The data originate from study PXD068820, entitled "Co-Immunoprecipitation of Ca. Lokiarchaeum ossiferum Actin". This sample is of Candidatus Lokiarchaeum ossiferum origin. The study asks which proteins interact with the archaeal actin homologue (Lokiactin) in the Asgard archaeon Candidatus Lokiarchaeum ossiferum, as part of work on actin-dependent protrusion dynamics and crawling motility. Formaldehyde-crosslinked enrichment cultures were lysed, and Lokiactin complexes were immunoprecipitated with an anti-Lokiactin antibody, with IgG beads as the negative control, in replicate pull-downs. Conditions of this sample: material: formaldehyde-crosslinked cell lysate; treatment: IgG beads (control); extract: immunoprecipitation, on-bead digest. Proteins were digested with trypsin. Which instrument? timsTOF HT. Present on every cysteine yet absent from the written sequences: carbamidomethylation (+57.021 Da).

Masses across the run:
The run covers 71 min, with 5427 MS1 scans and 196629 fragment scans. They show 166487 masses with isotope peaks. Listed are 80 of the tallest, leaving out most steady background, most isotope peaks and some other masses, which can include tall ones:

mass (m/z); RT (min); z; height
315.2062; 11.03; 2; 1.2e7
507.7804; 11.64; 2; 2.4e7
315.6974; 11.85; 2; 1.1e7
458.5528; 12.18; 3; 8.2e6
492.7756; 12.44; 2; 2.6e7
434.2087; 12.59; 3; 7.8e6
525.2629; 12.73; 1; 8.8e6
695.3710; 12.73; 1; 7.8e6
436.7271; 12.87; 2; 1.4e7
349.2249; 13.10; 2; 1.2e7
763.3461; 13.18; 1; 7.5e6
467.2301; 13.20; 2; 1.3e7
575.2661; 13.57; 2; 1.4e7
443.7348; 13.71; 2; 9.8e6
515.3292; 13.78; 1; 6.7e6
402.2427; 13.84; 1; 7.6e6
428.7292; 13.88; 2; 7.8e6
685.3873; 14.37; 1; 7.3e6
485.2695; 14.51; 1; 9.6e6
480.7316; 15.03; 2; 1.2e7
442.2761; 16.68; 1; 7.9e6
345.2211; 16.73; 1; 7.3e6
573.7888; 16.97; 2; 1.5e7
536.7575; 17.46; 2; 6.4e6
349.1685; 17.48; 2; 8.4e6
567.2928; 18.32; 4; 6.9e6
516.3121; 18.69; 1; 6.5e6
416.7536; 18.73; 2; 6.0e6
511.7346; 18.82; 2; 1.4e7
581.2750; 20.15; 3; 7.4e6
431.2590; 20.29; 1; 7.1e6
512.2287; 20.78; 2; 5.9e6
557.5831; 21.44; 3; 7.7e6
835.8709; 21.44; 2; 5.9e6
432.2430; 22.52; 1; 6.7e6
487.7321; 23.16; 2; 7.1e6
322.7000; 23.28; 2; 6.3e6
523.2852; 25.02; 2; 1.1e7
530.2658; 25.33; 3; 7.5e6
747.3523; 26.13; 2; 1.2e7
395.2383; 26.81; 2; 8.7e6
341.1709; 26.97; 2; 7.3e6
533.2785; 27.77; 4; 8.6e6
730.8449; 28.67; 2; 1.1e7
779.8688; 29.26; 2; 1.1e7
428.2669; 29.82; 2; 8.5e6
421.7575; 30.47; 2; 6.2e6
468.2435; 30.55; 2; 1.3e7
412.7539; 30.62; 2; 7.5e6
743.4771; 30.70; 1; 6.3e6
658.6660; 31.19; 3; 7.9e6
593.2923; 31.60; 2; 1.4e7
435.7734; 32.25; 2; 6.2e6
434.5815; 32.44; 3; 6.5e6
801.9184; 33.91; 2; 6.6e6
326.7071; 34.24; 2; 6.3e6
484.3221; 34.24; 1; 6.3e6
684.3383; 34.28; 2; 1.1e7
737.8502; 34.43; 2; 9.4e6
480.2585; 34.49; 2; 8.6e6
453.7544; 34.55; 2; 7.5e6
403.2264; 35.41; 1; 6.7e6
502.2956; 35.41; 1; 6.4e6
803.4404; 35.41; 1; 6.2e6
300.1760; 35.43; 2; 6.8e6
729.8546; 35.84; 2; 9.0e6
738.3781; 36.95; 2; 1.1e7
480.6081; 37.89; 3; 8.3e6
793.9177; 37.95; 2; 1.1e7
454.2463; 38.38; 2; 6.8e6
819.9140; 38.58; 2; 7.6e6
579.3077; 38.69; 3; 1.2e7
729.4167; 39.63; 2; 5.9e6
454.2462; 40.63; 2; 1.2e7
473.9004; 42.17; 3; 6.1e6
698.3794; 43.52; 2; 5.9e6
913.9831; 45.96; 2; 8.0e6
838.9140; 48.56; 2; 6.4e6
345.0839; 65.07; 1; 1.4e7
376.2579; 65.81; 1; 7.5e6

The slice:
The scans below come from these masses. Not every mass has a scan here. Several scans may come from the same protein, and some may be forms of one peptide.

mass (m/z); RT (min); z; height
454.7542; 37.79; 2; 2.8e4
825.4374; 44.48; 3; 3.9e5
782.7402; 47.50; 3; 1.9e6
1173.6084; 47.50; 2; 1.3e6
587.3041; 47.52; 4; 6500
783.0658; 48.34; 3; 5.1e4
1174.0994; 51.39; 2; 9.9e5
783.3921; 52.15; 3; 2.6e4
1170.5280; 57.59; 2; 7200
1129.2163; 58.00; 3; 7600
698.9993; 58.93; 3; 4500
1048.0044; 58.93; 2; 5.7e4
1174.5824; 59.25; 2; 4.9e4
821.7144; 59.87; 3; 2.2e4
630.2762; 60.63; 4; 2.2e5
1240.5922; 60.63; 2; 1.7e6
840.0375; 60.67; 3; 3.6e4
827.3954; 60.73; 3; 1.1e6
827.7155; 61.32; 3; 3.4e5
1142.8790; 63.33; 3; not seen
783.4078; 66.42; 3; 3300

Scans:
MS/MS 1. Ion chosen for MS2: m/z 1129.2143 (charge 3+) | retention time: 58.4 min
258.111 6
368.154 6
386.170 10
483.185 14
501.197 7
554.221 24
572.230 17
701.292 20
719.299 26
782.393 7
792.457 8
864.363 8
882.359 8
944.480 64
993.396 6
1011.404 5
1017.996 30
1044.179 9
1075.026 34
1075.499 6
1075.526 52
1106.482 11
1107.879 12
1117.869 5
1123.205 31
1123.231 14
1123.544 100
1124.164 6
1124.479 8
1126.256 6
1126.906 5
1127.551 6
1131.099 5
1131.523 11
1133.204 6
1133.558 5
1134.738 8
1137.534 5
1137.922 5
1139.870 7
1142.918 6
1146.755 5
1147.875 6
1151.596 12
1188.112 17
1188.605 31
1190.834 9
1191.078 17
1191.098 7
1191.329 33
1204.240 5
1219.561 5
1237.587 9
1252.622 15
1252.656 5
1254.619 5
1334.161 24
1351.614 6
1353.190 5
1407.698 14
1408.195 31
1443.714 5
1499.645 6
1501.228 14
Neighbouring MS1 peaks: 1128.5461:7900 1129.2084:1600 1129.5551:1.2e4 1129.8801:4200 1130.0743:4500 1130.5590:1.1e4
Possible identities:
1. EQQN[Deamidated]AFYEILNM[Oxidation]PNLNEEQRN[Deamidated]GFIQSLK (medium)
2. EQQN[Deamidated]AFYEILNM[Oxidation]PNLN[Deamidated]EEQRNGFIQSLK (very low)
3. EQQN[Deamidated]AFYEILNM[Oxidation]PNLNEEQ[Deamidated]RNGFIQSLK (very low)
Source protein: Immunoglobulin G-binding protein A (spa, P38507, Staphylococcus aureus), a common contaminant
Identified fragments (best match): 258.11 = b2+; 368.15 = b3-H2O+; 386.17 = b3+; 483.19 = b4-H2O+; 501.20 = b4+; 554.22 = b5-H2O+; 572.23 = b5+; 701.29 = b6-H2O+; 719.30 = b6+; 782.39 = y13++; 792.46 = y7+; 864.36 = b7-H2O+; 882.36 = b7+; 944.48 = y16++; 993.40 = b8-H2O+; 1011.40 = b8+; 1018.00 = y17++; 1075.03 = y18++; 1075.53 = y18++ isotope; 1106.48 = b9-H2O+; 1107.88 = prec-CH4SO+++; 1123.21 = prec-H2O+++; 1123.54 = prec-NH3+++; 1124.48 = b9+; 1188.11 = y20++; 1188.61 = y20++ isotope; 1219.56 = b10-H2O+; 1237.59 = b10+; 1252.62 = y21++; 1334.16 = y22++; 1351.61 = b11+; 1407.70 = y23++; 1408.20 = y23++ isotope

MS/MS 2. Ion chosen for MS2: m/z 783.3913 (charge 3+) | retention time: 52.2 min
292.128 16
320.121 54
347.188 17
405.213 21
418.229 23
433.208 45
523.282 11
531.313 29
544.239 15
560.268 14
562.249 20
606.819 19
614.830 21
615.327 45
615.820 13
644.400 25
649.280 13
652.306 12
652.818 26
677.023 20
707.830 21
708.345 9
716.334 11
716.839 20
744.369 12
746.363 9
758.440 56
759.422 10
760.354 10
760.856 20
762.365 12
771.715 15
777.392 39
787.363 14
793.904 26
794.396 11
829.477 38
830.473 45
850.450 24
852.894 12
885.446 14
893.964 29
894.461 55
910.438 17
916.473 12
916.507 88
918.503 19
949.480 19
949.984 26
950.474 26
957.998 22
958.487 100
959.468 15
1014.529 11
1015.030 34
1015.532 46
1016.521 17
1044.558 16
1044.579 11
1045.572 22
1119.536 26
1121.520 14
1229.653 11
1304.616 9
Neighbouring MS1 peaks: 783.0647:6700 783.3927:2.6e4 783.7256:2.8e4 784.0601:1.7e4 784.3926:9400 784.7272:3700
Possible identities:
1. N[Deamidated]GFIQ[Deamidated]SLKDDPSQSANLLAEAK (medium)
2. N[Deamidated]GFIQSLKDDPSQ[Deamidated]SANLLAEAK (very low)
Source protein: Immunoglobulin G-binding protein A (spa, P38507, Staphylococcus aureus), a common contaminant
Identified fragments (best match): 292.13 = a3+; 320.12 = b3+; 347.19 = y3+; 405.21 = a4+; 418.23 = y4+; 433.21 = b4+; 531.31 = y5+; 544.24 = b5-H2O+; 562.25 = b5+; 614.83 = y12++; 644.40 = y6+; 649.28 = b6+; 677.02 = y19+++; 707.83 = b13-H2O++; 716.84 = b13++; 744.37 = b7-H2O+; 758.44 = y7+; 760.35 = b14++; 762.37 = b7+; 777.39 = prec-H2O+++; 787.36 = b15-NH3++; 793.90 = y15++; 829.48 = y8+; 850.45 = y16++; 852.89 = b16++; 885.45 = y17-NH3++; 893.96 = y17++; 894.46 = y17++ isotope; 916.51 = y9+; 949.48 = y18-H2O++; 949.98 = y18-NH3++; 958.49 = y18++; 1015.03 = y19++; 1015.53 = y19++ isotope; 1044.58 = y10+; 1304.62 = b12+

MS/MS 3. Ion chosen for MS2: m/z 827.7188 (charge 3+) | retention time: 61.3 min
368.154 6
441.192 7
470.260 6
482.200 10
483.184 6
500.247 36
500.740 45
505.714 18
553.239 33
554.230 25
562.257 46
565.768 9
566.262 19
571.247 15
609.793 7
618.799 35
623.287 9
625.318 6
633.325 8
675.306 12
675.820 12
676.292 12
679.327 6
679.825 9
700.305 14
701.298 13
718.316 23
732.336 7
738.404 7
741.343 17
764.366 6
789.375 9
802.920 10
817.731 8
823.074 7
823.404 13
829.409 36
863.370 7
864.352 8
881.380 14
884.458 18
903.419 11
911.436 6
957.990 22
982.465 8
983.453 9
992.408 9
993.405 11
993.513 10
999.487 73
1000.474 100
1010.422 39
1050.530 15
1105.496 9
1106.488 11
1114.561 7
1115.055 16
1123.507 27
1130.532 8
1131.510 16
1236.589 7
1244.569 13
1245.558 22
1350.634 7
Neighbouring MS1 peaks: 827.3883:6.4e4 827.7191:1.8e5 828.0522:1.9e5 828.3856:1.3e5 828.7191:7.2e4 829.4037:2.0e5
Possible identities:
1. EQQNAFYEILNMPNLNEEQ[Deamidated]R (low)
2. EQQNAFYEILNMPNLN[Deamidated]EEQR (very low)
Source protein: Immunoglobulin G-binding protein A (spa, P38507, Staphylococcus aureus), a common contaminant
Identified fragments (best match): 368.15 = b3-H2O+; 470.26 = internal EILN; 482.20 = b4-H2O+; 483.18 = b4-NH3+; 500.74 = y8++; 553.24 = b5-H2O+; 566.26 = y9++; 571.25 = b5+; 623.29 = y10++; 676.29 = y5+; 679.83 = y11++; 700.31 = b6-H2O+; 701.30 = b6-NH3+; 718.32 = b6+; 789.38 = y6+; 863.37 = b7-H2O+; 864.35 = b7-NH3+; 881.38 = b7+; 903.42 = y7+; 982.47 = y8-H2O+; 983.45 = y8-NH3+; 992.41 = b8-H2O+; 993.41 = b8-NH3+; 1000.47 = y8+; 1010.42 = b8+; 1105.50 = b9-H2O+; 1106.49 = b9-NH3+; 1123.51 = b9+; 1131.51 = y9+; 1236.59 = b10+; 1245.56 = y10+; 1350.63 = b11+

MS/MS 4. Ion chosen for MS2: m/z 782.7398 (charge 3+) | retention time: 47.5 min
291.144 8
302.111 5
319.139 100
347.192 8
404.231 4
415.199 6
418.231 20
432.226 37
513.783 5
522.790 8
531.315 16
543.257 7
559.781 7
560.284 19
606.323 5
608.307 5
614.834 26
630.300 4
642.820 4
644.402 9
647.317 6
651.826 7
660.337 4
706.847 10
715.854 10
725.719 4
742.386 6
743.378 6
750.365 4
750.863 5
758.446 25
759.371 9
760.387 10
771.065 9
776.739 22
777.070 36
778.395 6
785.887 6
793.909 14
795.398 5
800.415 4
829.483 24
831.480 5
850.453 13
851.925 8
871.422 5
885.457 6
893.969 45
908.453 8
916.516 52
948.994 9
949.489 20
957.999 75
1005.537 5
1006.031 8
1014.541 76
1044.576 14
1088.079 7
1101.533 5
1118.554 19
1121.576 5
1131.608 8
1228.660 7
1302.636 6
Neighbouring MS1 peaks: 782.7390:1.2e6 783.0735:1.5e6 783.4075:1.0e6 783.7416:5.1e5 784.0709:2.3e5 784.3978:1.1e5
Possible identities:
1. NGFIQSLKDDPSQSANLLAEAK (high)
Source protein: Immunoglobulin G-binding protein A (spa, P38507, Staphylococcus aureus), a common contaminant
Identified fragments: 291.14 = a3+; 319.14 = b3+; 347.19 = y3+; 404.23 = a4+; 415.20 = b4-NH3+; 418.23 = y4+; 432.23 = b4+; 513.78 = y10-H2O++; 522.79 = y10++; 531.32 = y5+; 543.26 = b5-NH3+; 559.78 = b10++; 560.28 = b5+; 606.32 = y12-NH3++; 608.31 = b11++; 614.83 = y12++; 642.82 = b12-H2O++; 644.40 = y6+; 647.32 = b6+; 651.83 = b12++; 706.85 = b13-H2O++; 715.85 = b13++; 725.72 = y20+++; 742.39 = b7-H2O+; 743.38 = b7-NH3+; 750.37 = b14-H2O++; 750.86 = b14-NH3++; 758.45 = y7+; 759.37 = b14++; 776.74 = prec-H2O+++; 777.07 = prec-NH3+++; 785.89 = b15-H2O++; 793.91 = y15++; 829.48 = y8+; 850.45 = y16++; 885.46 = y17-NH3++; 893.97 = y17++; 908.45 = b17++; 916.52 = y9+; 948.99 = y18-H2O++; 949.49 = y18-NH3++; 958.00 = y18++; 1005.54 = y19-H2O++; 1006.03 = y19-NH3++; 1014.54 = y19++; 1044.58 = y10+; 1088.08 = y20++; 1101.53 = b10-NH3+; 1118.55 = b10+; 1131.61 = y11+; 1228.66 = y12+; 1302.64 = b12+

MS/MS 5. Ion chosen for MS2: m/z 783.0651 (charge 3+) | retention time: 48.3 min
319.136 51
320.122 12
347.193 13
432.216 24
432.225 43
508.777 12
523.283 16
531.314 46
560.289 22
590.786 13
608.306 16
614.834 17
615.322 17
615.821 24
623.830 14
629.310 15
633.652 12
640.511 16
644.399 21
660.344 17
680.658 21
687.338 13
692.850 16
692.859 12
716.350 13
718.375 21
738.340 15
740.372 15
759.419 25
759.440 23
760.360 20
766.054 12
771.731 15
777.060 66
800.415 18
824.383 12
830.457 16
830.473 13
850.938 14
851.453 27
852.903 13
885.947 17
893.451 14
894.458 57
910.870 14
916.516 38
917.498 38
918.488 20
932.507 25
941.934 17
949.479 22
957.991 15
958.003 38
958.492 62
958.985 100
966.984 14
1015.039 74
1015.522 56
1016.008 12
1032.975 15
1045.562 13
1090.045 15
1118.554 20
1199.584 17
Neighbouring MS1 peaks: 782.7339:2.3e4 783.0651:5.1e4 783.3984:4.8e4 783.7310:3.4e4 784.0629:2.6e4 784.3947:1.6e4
Against scan 4, the neutral mass is about 0.98 Da heavier. The peaks in common include that scan's b3+, b4+, b5+, b10+, b11++, y3+, y5+ and y6+. Moved by the same mass, divided by the ion's charge: that scan's y7+ to 759.42, y8+ to 830.46, y9+ to 917.50, y10+ to 1045.56, y10++ to 523.28.
Possible identities:
1. NGFIQSLKDDPSQSAN[Deamidated]LLAEAK (high)
Source protein: Immunoglobulin G-binding protein A (spa, P38507, Staphylococcus aureus), a common contaminant
Identified fragments: 319.14 = b3+; 347.19 = y3+; 432.23 = b4+; 523.28 = y10++; 531.31 = y5+; 560.29 = b5+; 608.31 = b11++; 615.32 = y12++; 615.82 = y12++ isotope; 629.31 = b6-H2O+; 644.40 = y6+; 759.42 = y7+; 777.06 = prec-H2O+++; 830.46 = y8+; 850.94 = y16++; 885.95 = y17-NH3++; 894.46 = y17++; 917.50 = y9+; 949.48 = y18-H2O++; 958.49 = y18++; 958.99 = y18++ isotope; 1015.04 = y19++; 1045.56 = y10+; 1118.55 = b10+

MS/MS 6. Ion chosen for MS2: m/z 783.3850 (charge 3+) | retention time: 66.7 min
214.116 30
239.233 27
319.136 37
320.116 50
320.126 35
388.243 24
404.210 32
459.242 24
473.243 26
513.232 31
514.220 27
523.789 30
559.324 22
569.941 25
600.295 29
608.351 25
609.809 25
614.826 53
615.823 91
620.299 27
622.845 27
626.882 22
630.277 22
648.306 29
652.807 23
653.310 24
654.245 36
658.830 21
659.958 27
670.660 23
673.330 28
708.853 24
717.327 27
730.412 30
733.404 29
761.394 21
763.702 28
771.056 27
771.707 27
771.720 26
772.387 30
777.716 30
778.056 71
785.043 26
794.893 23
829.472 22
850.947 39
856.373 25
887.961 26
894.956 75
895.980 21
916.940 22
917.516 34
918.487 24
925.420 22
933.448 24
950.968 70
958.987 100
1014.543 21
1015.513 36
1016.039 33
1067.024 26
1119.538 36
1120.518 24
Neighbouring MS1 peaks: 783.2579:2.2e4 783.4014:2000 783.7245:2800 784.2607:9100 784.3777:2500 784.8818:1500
Possible identities:
1. NGFIQSLKDDPSQ[Deamidated]SAN[Deamidated]LLAEAK (very low)
2. NGFIQ[Deamidated]SLKDDPSQSAN[Deamidated]LLAEAK (very low)
3. NGFIQ[Deamidated]SLKDDPSQ[Deamidated]SANLLAEAK (very low)
Source protein: Immunoglobulin G-binding protein A (spa, P38507, Staphylococcus aureus), a common contaminant, if the peptide is right
Identified fragments (best match): 319.14 = b3+; 459.24 = y9++; 615.82 = y12++; 630.28 = b6-NH3+; 673.33 = y13++; 777.72 = prec-NH3+++; 778.06 = prec-NH3+++ isotope; 794.89 = y15++; 894.96 = y17++; 958.99 = y18++; 1015.51 = y19++

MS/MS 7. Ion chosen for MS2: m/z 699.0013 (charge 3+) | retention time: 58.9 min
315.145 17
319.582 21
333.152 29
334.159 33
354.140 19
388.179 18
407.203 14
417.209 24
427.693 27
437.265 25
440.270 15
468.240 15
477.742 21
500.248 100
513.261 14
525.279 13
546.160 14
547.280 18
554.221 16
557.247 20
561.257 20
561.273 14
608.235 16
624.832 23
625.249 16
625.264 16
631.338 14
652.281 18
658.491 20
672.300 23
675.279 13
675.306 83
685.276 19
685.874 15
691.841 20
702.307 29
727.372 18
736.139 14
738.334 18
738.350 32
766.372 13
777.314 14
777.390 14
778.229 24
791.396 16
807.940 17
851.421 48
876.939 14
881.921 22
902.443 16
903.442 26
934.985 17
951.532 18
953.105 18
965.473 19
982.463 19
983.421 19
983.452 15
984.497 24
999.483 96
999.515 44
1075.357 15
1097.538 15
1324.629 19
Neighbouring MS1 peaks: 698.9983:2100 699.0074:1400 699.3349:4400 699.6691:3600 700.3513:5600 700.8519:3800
Possible identities:
1. NAFYEILNMPNLNEEQR (high)
Source protein: Immunoglobulin G-binding protein A (spa, P38507, Staphylococcus aureus), a common contaminant
Identified fragments: 315.15 = b3-H2O+; 333.15 = b3+; 500.25 = y8++; 557.25 = y9-NH3++; 561.26 = y4+; 608.24 = b5-NH3+; 625.26 = b5+; 675.31 = y5+; 727.37 = y12-NH3++; 738.35 = b6+; 791.40 = y13-H2O++; 851.42 = b7+; 881.92 = y14++; 902.44 = y7+; 965.47 = b8+; 982.46 = y8-NH3+; 999.48 = y8+

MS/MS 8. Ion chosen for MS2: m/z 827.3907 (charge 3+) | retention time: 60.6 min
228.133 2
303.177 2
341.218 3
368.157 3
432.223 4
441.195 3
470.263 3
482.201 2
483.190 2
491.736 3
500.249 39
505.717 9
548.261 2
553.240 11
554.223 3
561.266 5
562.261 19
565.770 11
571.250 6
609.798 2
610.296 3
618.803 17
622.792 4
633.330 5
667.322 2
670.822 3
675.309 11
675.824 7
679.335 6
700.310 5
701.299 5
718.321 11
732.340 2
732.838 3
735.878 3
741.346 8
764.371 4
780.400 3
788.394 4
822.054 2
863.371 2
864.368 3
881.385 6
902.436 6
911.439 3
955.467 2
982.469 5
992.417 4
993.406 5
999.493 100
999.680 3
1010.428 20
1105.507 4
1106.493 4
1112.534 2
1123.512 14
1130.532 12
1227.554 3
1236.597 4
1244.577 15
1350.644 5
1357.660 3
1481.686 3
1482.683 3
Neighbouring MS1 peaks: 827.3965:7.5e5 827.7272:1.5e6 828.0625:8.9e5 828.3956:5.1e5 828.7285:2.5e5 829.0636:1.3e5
Against scan 7, the neutral mass is about 385.17 Da heavier. Shared peaks include scan 7's y4+, y5+, y7+, y8+ and y8++. Shifted by that mass: scan 7's b3+ to 718.32 (b6+ here), b5+ to 1010.43 (b8+ here), b6+ to 1123.51 (b9+ here), b7+ to 1236.60 (b10+ here), b8+ to 1350.64 (b11+ here).
Possible identities:
1. EQQNAFYEILNMPNLNEEQR (high)
Source protein: Immunoglobulin G-binding protein A (spa, P38507, Staphylococcus aureus), a common contaminant
Identified fragments: 303.18 = y2+; 341.22 = internal ILN; 368.16 = b3-H2O+; 432.22 = y3+; 470.26 = internal EILN; 482.20 = b4-H2O+; 483.19 = b4-NH3+; 491.74 = y8-NH3++; 500.25 = y8++; 553.24 = b5-H2O+; 554.22 = b5-NH3+; 561.27 = y4+; 565.77 = y9++; 571.25 = b5+; 622.79 = y10++; 670.82 = y11-NH3++; 675.31 = y5+; 679.34 = y11++; 700.31 = b6-H2O+; 701.30 = b6-NH3+; 718.32 = b6+; 735.88 = y12++; 788.39 = y6+; 863.37 = b7-H2O+; 881.39 = b7+; 902.44 = y7+; 955.47 = y15++; 982.47 = y8-NH3+; 992.42 = b8-H2O+; 993.41 = b8-NH3+; 999.49 = y8+; 1010.43 = b8+; 1105.51 = b9-H2O+; 1106.49 = b9-NH3+; 1123.51 = b9+; 1130.53 = y9+; 1227.55 = y10-NH3+; 1236.60 = b10+; 1244.58 = y10+; 1350.64 = b11+; 1357.66 = y11+; 1481.69 = b12+; 1482.68 = b12+ isotope

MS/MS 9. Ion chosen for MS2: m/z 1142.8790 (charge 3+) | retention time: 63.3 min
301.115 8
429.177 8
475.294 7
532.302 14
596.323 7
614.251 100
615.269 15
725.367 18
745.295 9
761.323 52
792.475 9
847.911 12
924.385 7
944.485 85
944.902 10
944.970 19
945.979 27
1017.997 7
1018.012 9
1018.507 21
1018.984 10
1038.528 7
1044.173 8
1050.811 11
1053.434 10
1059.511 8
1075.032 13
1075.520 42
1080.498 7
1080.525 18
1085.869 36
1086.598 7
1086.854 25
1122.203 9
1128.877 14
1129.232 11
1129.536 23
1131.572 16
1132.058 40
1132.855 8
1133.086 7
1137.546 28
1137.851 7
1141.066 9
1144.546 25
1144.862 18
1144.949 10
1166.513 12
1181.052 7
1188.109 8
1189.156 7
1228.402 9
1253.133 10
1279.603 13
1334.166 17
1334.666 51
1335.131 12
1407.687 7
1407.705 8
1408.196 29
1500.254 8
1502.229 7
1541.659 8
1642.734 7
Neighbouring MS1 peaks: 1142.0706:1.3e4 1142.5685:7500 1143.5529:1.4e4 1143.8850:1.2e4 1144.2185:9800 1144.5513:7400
Possible identities:
1. [Carbamyl]-EQQNAFYEILNM[Oxidation]PNLNEEQRNGFIQSLK (very low)
Source protein: Immunoglobulin G-binding protein A (spa, P38507, Staphylococcus aureus), a common contaminant, if the peptide is right
Identified fragments: 301.12 = b2+; 429.18 = b3+; 475.29 = y4+; 614.25 = b5+; 761.32 = b6+; 792.48 = y7+; 924.39 = b7+; 1053.43 = b8+; 1166.51 = b9+; 1279.60 = b10+

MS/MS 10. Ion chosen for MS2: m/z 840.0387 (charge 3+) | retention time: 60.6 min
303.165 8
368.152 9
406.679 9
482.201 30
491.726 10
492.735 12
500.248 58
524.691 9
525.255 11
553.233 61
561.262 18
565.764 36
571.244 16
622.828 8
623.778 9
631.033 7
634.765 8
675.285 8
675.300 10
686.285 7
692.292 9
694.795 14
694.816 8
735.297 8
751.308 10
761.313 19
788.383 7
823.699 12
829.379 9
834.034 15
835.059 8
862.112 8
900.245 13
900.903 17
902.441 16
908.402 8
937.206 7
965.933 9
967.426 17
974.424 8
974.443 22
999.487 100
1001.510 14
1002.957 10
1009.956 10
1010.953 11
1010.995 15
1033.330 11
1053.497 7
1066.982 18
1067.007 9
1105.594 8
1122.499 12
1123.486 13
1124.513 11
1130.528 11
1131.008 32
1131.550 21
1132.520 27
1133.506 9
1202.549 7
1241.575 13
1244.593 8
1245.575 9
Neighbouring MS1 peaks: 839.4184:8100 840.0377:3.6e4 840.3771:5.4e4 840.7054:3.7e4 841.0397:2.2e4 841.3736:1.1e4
Compared with scan 8, this peptide measures about 37.94 Da heavier. Shared peaks include scan 8's y5+, y6+, y7+, y8+, y8++, y9+, y9++ and y10+. Shifted by that mass, divided by the ion's charge: scan 8's y15++ to 974.42.
Possible identities:
1. EQQNAFYEILNMPNLNEEQR and a calcium ion in place of two protons (+37.947 Da), position not fixed by the fragments (fairly high)
Source protein: Immunoglobulin G-binding protein A (spa, P38507, Staphylococcus aureus), a common contaminant
Identified fragments: 368.15 = b3-H2O+; 482.20 = b4-H2O+; 491.73 = y8-NH3++; 500.25 = y8++; 553.23 = b5-H2O+; 561.26 = y4+; 565.76 = y9++; 571.24 = b5+; 675.30 = y5+; 788.38 = y6+; 834.03 = prec-H2O+++; 900.90 = y14++; 902.44 = y7+; 965.93 = y15-NH3++; 974.42 = y15++; 999.49 = y8+; 1009.96 = y16++; 1066.98 = y17++; 1122.50 = y18-NH3++; 1130.53 = y9+; 1131.01 = y18++; 1244.59 = y10+

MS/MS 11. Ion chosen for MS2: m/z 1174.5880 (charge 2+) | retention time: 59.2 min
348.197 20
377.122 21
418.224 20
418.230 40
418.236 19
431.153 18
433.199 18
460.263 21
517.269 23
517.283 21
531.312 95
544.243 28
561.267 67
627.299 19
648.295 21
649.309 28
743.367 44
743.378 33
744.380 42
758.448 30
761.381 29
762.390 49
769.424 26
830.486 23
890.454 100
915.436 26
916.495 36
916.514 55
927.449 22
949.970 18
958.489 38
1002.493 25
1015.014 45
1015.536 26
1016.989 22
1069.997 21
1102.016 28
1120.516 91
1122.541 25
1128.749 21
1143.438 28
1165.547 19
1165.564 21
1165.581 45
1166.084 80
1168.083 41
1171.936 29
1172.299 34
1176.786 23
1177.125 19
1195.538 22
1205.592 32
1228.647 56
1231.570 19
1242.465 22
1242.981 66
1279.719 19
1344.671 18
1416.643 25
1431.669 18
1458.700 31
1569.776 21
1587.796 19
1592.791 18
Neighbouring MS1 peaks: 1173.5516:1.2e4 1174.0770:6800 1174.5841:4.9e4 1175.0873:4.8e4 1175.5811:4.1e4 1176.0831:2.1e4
Possible identities: no reliable match

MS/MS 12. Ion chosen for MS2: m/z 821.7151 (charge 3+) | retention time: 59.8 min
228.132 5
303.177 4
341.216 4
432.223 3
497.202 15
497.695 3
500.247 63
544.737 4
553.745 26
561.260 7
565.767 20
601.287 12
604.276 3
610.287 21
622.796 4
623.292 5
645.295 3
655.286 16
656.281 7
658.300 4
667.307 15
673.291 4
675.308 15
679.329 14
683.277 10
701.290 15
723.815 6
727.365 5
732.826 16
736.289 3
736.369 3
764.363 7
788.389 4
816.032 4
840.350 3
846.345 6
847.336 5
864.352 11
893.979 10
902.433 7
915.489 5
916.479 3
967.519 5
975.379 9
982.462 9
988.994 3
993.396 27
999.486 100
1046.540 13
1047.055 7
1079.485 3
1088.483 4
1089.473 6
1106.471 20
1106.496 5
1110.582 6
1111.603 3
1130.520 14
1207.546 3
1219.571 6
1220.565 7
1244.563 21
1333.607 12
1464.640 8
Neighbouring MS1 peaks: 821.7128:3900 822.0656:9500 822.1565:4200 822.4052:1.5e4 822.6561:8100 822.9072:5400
Possible identities:
1. EQQN[Ammonia-loss]AFYEILNMPNLNEEQR (very low)
2. EQ[Ammonia-loss]QNAFYEILNMPNLNEEQR (very low)
3. EQQ[Ammonia-loss]NAFYEILNMPNLNEEQR (very low)
Source protein: Immunoglobulin G-binding protein A (spa, P38507, Staphylococcus aureus), a common contaminant, if the peptide is right
Identified fragments (best match): 303.18 = y2+; 341.22 = internal ILN; 432.22 = y3+; 500.25 = y8++; 561.26 = y4+; 565.77 = y9++; 622.80 = y10++; 623.29 = y10++ isotope; 673.29 = a6+; 675.31 = y5+; 679.33 = y11++; 683.28 = b6-H2O+; 701.29 = b6+; 727.37 = y12-NH3++; 788.39 = y6+; 816.03 = prec-NH3+++; 846.35 = b7-H2O+; 847.34 = b7-NH3+; 864.35 = b7+; 902.43 = y7+; 975.38 = b8-H2O+; 982.46 = y8-NH3+; 993.40 = b8+; 999.49 = y8+; 1088.48 = b9-H2O+; 1106.47 = b9+; 1130.52 = y9+; 1219.57 = b10+; 1220.57 = b10+ isotope; 1244.56 = y10+; 1333.61 = b11+; 1464.64 = b12+

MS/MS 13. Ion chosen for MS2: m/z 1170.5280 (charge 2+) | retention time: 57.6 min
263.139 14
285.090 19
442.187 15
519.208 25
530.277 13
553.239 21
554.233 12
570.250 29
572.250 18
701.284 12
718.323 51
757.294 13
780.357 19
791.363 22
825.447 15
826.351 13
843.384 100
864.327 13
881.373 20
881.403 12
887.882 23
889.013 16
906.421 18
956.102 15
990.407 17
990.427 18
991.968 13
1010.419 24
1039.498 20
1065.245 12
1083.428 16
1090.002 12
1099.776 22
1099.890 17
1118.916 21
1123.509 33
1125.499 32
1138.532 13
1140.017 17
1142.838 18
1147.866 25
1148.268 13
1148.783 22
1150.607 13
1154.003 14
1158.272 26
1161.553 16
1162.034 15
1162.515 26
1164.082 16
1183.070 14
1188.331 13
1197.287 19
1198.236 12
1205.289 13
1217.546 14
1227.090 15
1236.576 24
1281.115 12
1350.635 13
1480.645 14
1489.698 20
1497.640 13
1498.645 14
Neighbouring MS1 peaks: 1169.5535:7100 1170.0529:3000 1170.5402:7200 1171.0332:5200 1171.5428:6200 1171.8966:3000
Compared with scan 8, the neutral mass is about 140.11 Da lighter. Recurring here: that scan's b6+, b7+, b8+, b9+, b10+ and b11+. Shifted by that mass: scan 8's y9+ to 990.43 (y8+ here), y11+ to 1217.55 (y10+ here).
Possible identities:
1. EQQNAFYEILNM[Oxidation]PNLNEEQ (fairly high)
Source protein: Immunoglobulin G-binding protein A (spa, P38507, Staphylococcus aureus), a common contaminant
Identified fragments: 519.21 = y4+; 553.24 = b5-H2O+; 701.28 = b6-NH3+; 718.32 = b6+; 826.35 = y7-NH3+; 843.38 = y7+; 881.37 = b7+; 990.43 = y8+; 1010.42 = b8+; 1123.51 = b9+; 1138.53 = prec-CH4SO++; 1162.03 = prec-NH3++; 1217.55 = y10+; 1236.58 = b10+; 1350.64 = b11+; 1480.65 = b12-NH3+; 1497.64 = b12+; 1498.65 = b12+ isotope

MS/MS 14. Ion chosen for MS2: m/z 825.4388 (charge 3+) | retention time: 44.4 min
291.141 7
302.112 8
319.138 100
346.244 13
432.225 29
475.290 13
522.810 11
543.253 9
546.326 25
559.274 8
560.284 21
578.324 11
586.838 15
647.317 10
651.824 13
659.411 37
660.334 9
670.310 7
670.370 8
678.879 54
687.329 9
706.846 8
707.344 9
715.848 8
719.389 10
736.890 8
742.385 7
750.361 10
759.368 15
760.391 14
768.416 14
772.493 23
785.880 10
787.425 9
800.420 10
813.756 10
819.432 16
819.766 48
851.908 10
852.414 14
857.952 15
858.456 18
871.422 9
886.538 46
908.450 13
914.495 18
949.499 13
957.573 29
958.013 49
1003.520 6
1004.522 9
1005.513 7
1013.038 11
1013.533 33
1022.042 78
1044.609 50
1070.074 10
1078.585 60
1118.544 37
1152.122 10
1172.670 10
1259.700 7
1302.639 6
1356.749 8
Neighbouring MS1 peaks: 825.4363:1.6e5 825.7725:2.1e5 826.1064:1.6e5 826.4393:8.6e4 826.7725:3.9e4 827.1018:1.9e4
Against scan 4, the neutral mass is about 128.10 Da heavier. The peaks in common include scan 4's b5+, b6+, b10+, b12+, b12++, b13++, b14++ and b17++. Shifted by that mass: that scan's y3+ to 475.29 (y4+ here), y4+ to 546.33 (y5+ here), y5+ to 659.41 (y6+ here), y6+ to 772.49 (y7+ here), y7+ to 886.54 (y8+ here).
Possible identities:
1. NGFIQSLKDDPSQSANLLAEAKK (high)
Source protein: Immunoglobulin G-binding protein A (spa, P38507, Staphylococcus aureus), a common contaminant
Identified fragments: 302.11 = b3-NH3+; 319.14 = b3+; 346.24 = y3+; 432.23 = b4+; 475.29 = y4+; 522.81 = y10++; 543.25 = b5-NH3+; 546.33 = y5+; 560.28 = b5+; 578.32 = y11-NH3++; 586.84 = y11++; 647.32 = b6+; 651.82 = b12++; 659.41 = y6+; 670.37 = y13-NH3++; 678.88 = y13++; 706.85 = b13-H2O++; 707.34 = b13-NH3++; 715.85 = b13++; 719.39 = y20+++; 742.39 = b7-H2O+; 750.36 = b14-H2O++; 759.37 = b14++; 768.42 = y21+++; 772.49 = y7+; 785.88 = b15-H2O++; 787.43 = y22+++; 819.43 = prec-H2O+++; 819.77 = prec-NH3+++; 851.91 = b16++; 852.41 = b16++ isotope; 857.95 = y16++; 858.46 = y16++ isotope; 886.54 = y8+; 908.45 = b17++; 914.50 = y17++; 949.50 = y18-NH3++; 957.57 = y9+; 958.01 = y18++; 1003.52 = b9+; 1013.04 = y19-H2O++; 1013.53 = y19-NH3++; 1022.04 = y19++; 1044.61 = y10+; 1070.07 = y20-NH3++; 1078.59 = y20++; 1118.54 = b10+; 1152.12 = y21++; 1172.67 = y11+; 1259.70 = y12+; 1302.64 = b12+; 1356.75 = y13+

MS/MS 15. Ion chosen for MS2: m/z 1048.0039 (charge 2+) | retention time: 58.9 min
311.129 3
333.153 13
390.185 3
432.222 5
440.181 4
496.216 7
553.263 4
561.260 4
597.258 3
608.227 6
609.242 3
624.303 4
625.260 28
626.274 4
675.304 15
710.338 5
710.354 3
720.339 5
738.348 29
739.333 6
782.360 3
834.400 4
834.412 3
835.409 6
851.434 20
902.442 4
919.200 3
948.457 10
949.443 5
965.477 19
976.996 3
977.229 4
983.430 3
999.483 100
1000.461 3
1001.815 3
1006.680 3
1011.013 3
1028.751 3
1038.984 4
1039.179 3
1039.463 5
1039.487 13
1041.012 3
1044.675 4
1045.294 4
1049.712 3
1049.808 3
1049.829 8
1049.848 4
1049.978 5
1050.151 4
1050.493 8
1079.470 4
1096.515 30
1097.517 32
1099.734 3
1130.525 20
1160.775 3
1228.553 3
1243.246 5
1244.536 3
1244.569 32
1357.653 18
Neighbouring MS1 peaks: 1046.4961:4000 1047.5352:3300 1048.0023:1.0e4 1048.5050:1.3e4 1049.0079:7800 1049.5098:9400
The same neutral mass as scan 7, in a different charge state and at about the same time. The peaks in common include that scan's b5+, b6+, b7+, b8+, y4+, y5+, y7+ and y8+.
Possible identities:
1. NAFYEILNMPNLNEEQR (high)
Source protein: Immunoglobulin G-binding protein A (spa, P38507, Staphylococcus aureus), a common contaminant
Identified fragments: 333.15 = b3+; 432.22 = y3+; 440.18 = internal FYE; 496.22 = b4+; 553.26 = internal FYEI; 561.26 = y4+; 608.23 = b5-NH3+; 625.26 = b5+; 675.30 = y5+; 710.35 = a6+; 720.34 = b6-H2O+; 738.35 = b6+; 834.40 = b7-NH3+; 851.43 = b7+; 902.44 = y7+; 948.46 = b8-NH3+; 965.48 = b8+; 999.48 = y8+; 1038.98 = prec-H2O++; 1039.49 = prec-NH3++; 1079.47 = b9-NH3+; 1096.52 = b9+; 1097.52 = b9+ isotope; 1130.53 = y9+; 1244.57 = y10+; 1357.65 = y11+

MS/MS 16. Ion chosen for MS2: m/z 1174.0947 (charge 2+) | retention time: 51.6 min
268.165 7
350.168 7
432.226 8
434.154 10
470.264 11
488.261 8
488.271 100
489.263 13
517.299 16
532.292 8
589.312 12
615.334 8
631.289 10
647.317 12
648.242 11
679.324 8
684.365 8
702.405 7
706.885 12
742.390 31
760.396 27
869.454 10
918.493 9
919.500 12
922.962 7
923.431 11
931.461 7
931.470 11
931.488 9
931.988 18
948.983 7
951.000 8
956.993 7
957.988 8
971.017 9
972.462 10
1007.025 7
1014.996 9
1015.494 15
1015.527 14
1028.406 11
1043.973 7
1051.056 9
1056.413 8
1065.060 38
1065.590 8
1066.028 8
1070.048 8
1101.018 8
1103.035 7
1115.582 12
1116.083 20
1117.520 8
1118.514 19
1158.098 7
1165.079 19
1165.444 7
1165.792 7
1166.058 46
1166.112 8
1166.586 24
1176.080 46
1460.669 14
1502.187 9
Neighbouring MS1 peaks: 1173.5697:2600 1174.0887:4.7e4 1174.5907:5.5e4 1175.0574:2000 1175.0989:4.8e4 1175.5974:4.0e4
Possible identities: no peptide assigned

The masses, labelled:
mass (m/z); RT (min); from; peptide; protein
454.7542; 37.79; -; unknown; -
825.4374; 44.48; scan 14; NGFIQSLKDDPSQSANLLAEAKK; spa of Staphylococcus aureus, a contaminant
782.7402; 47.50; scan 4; NGFIQSLKDDPSQSANLLAEAK; spa of Staphylococcus aureus, a contaminant
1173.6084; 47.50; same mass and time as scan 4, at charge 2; NGFIQSLKDDPSQSANLLAEAK; spa of Staphylococcus aureus, a contaminant
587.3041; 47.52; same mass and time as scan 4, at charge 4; NGFIQSLKDDPSQSANLLAEAK; spa of Staphylococcus aureus, a contaminant
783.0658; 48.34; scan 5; NGFIQSLKDDPSQSAN[Deamidated]LLAEAK; spa of Staphylococcus aureus, a contaminant
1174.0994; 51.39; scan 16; unknown; -
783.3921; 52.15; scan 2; N[Deamidated]GFIQ[Deamidated]SLKDDPSQSANLLAEAK (site uncertain); spa of Staphylococcus aureus, a contaminant
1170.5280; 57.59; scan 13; EQQNAFYEILNM[Oxidation]PNLNEEQ; spa of Staphylococcus aureus, a contaminant
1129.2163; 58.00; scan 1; EQQN[Deamidated]AFYEILNM[Oxidation]PNLNEEQRN[Deamidated]GFIQSLK (site uncertain); spa of Staphylococcus aureus, a contaminant
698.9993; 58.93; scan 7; NAFYEILNMPNLNEEQR; spa of Staphylococcus aureus, a contaminant
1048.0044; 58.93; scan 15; NAFYEILNMPNLNEEQR; spa of Staphylococcus aureus, a contaminant
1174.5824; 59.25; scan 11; unknown; -
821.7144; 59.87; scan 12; EQQN[Ammonia-loss]AFYEILNMPNLNEEQR (only a guess); spa of Staphylococcus aureus, a contaminant, if the peptide is right
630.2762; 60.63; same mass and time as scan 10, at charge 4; EQQNAFYEILNMPNLNEEQR + a calcium ion in place of two protons (+37.947 Da) (site open); spa of Staphylococcus aureus, a contaminant
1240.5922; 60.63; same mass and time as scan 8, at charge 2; EQQNAFYEILNMPNLNEEQR; spa of Staphylococcus aureus, a contaminant
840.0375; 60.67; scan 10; EQQNAFYEILNMPNLNEEQR with a calcium ion in place of two protons (+37.947 Da); the site is not settled; spa of Staphylococcus aureus, a contaminant
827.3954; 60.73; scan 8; EQQNAFYEILNMPNLNEEQR; spa of Staphylococcus aureus, a contaminant
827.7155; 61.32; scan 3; EQQNAFYEILNMPNLNEEQ[Deamidated]R (site uncertain); spa of Staphylococcus aureus, a contaminant
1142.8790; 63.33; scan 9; [Carbamyl]-EQQNAFYEILNM[Oxidation]PNLNEEQRNGFIQSLK (only a guess); spa of Staphylococcus aureus, a contaminant, if the peptide is right
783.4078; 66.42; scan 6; NGFIQSLKDDPSQ[Deamidated]SAN[Deamidated]LLAEAK (only a guess); spa of Staphylococcus aureus, a contaminant, if the peptide is right

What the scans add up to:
- Scans 1, 2, 3, 4, 5, 7, 8, 10, 13, 14 and 15: 6 peptides of Immunoglobulin G-binding protein A (spa, P38507, Staphylococcus aureus), a common contaminant. These scans cover residues 161-203 of its 508 residues. Scans 6, 9 and 12 may belong here too.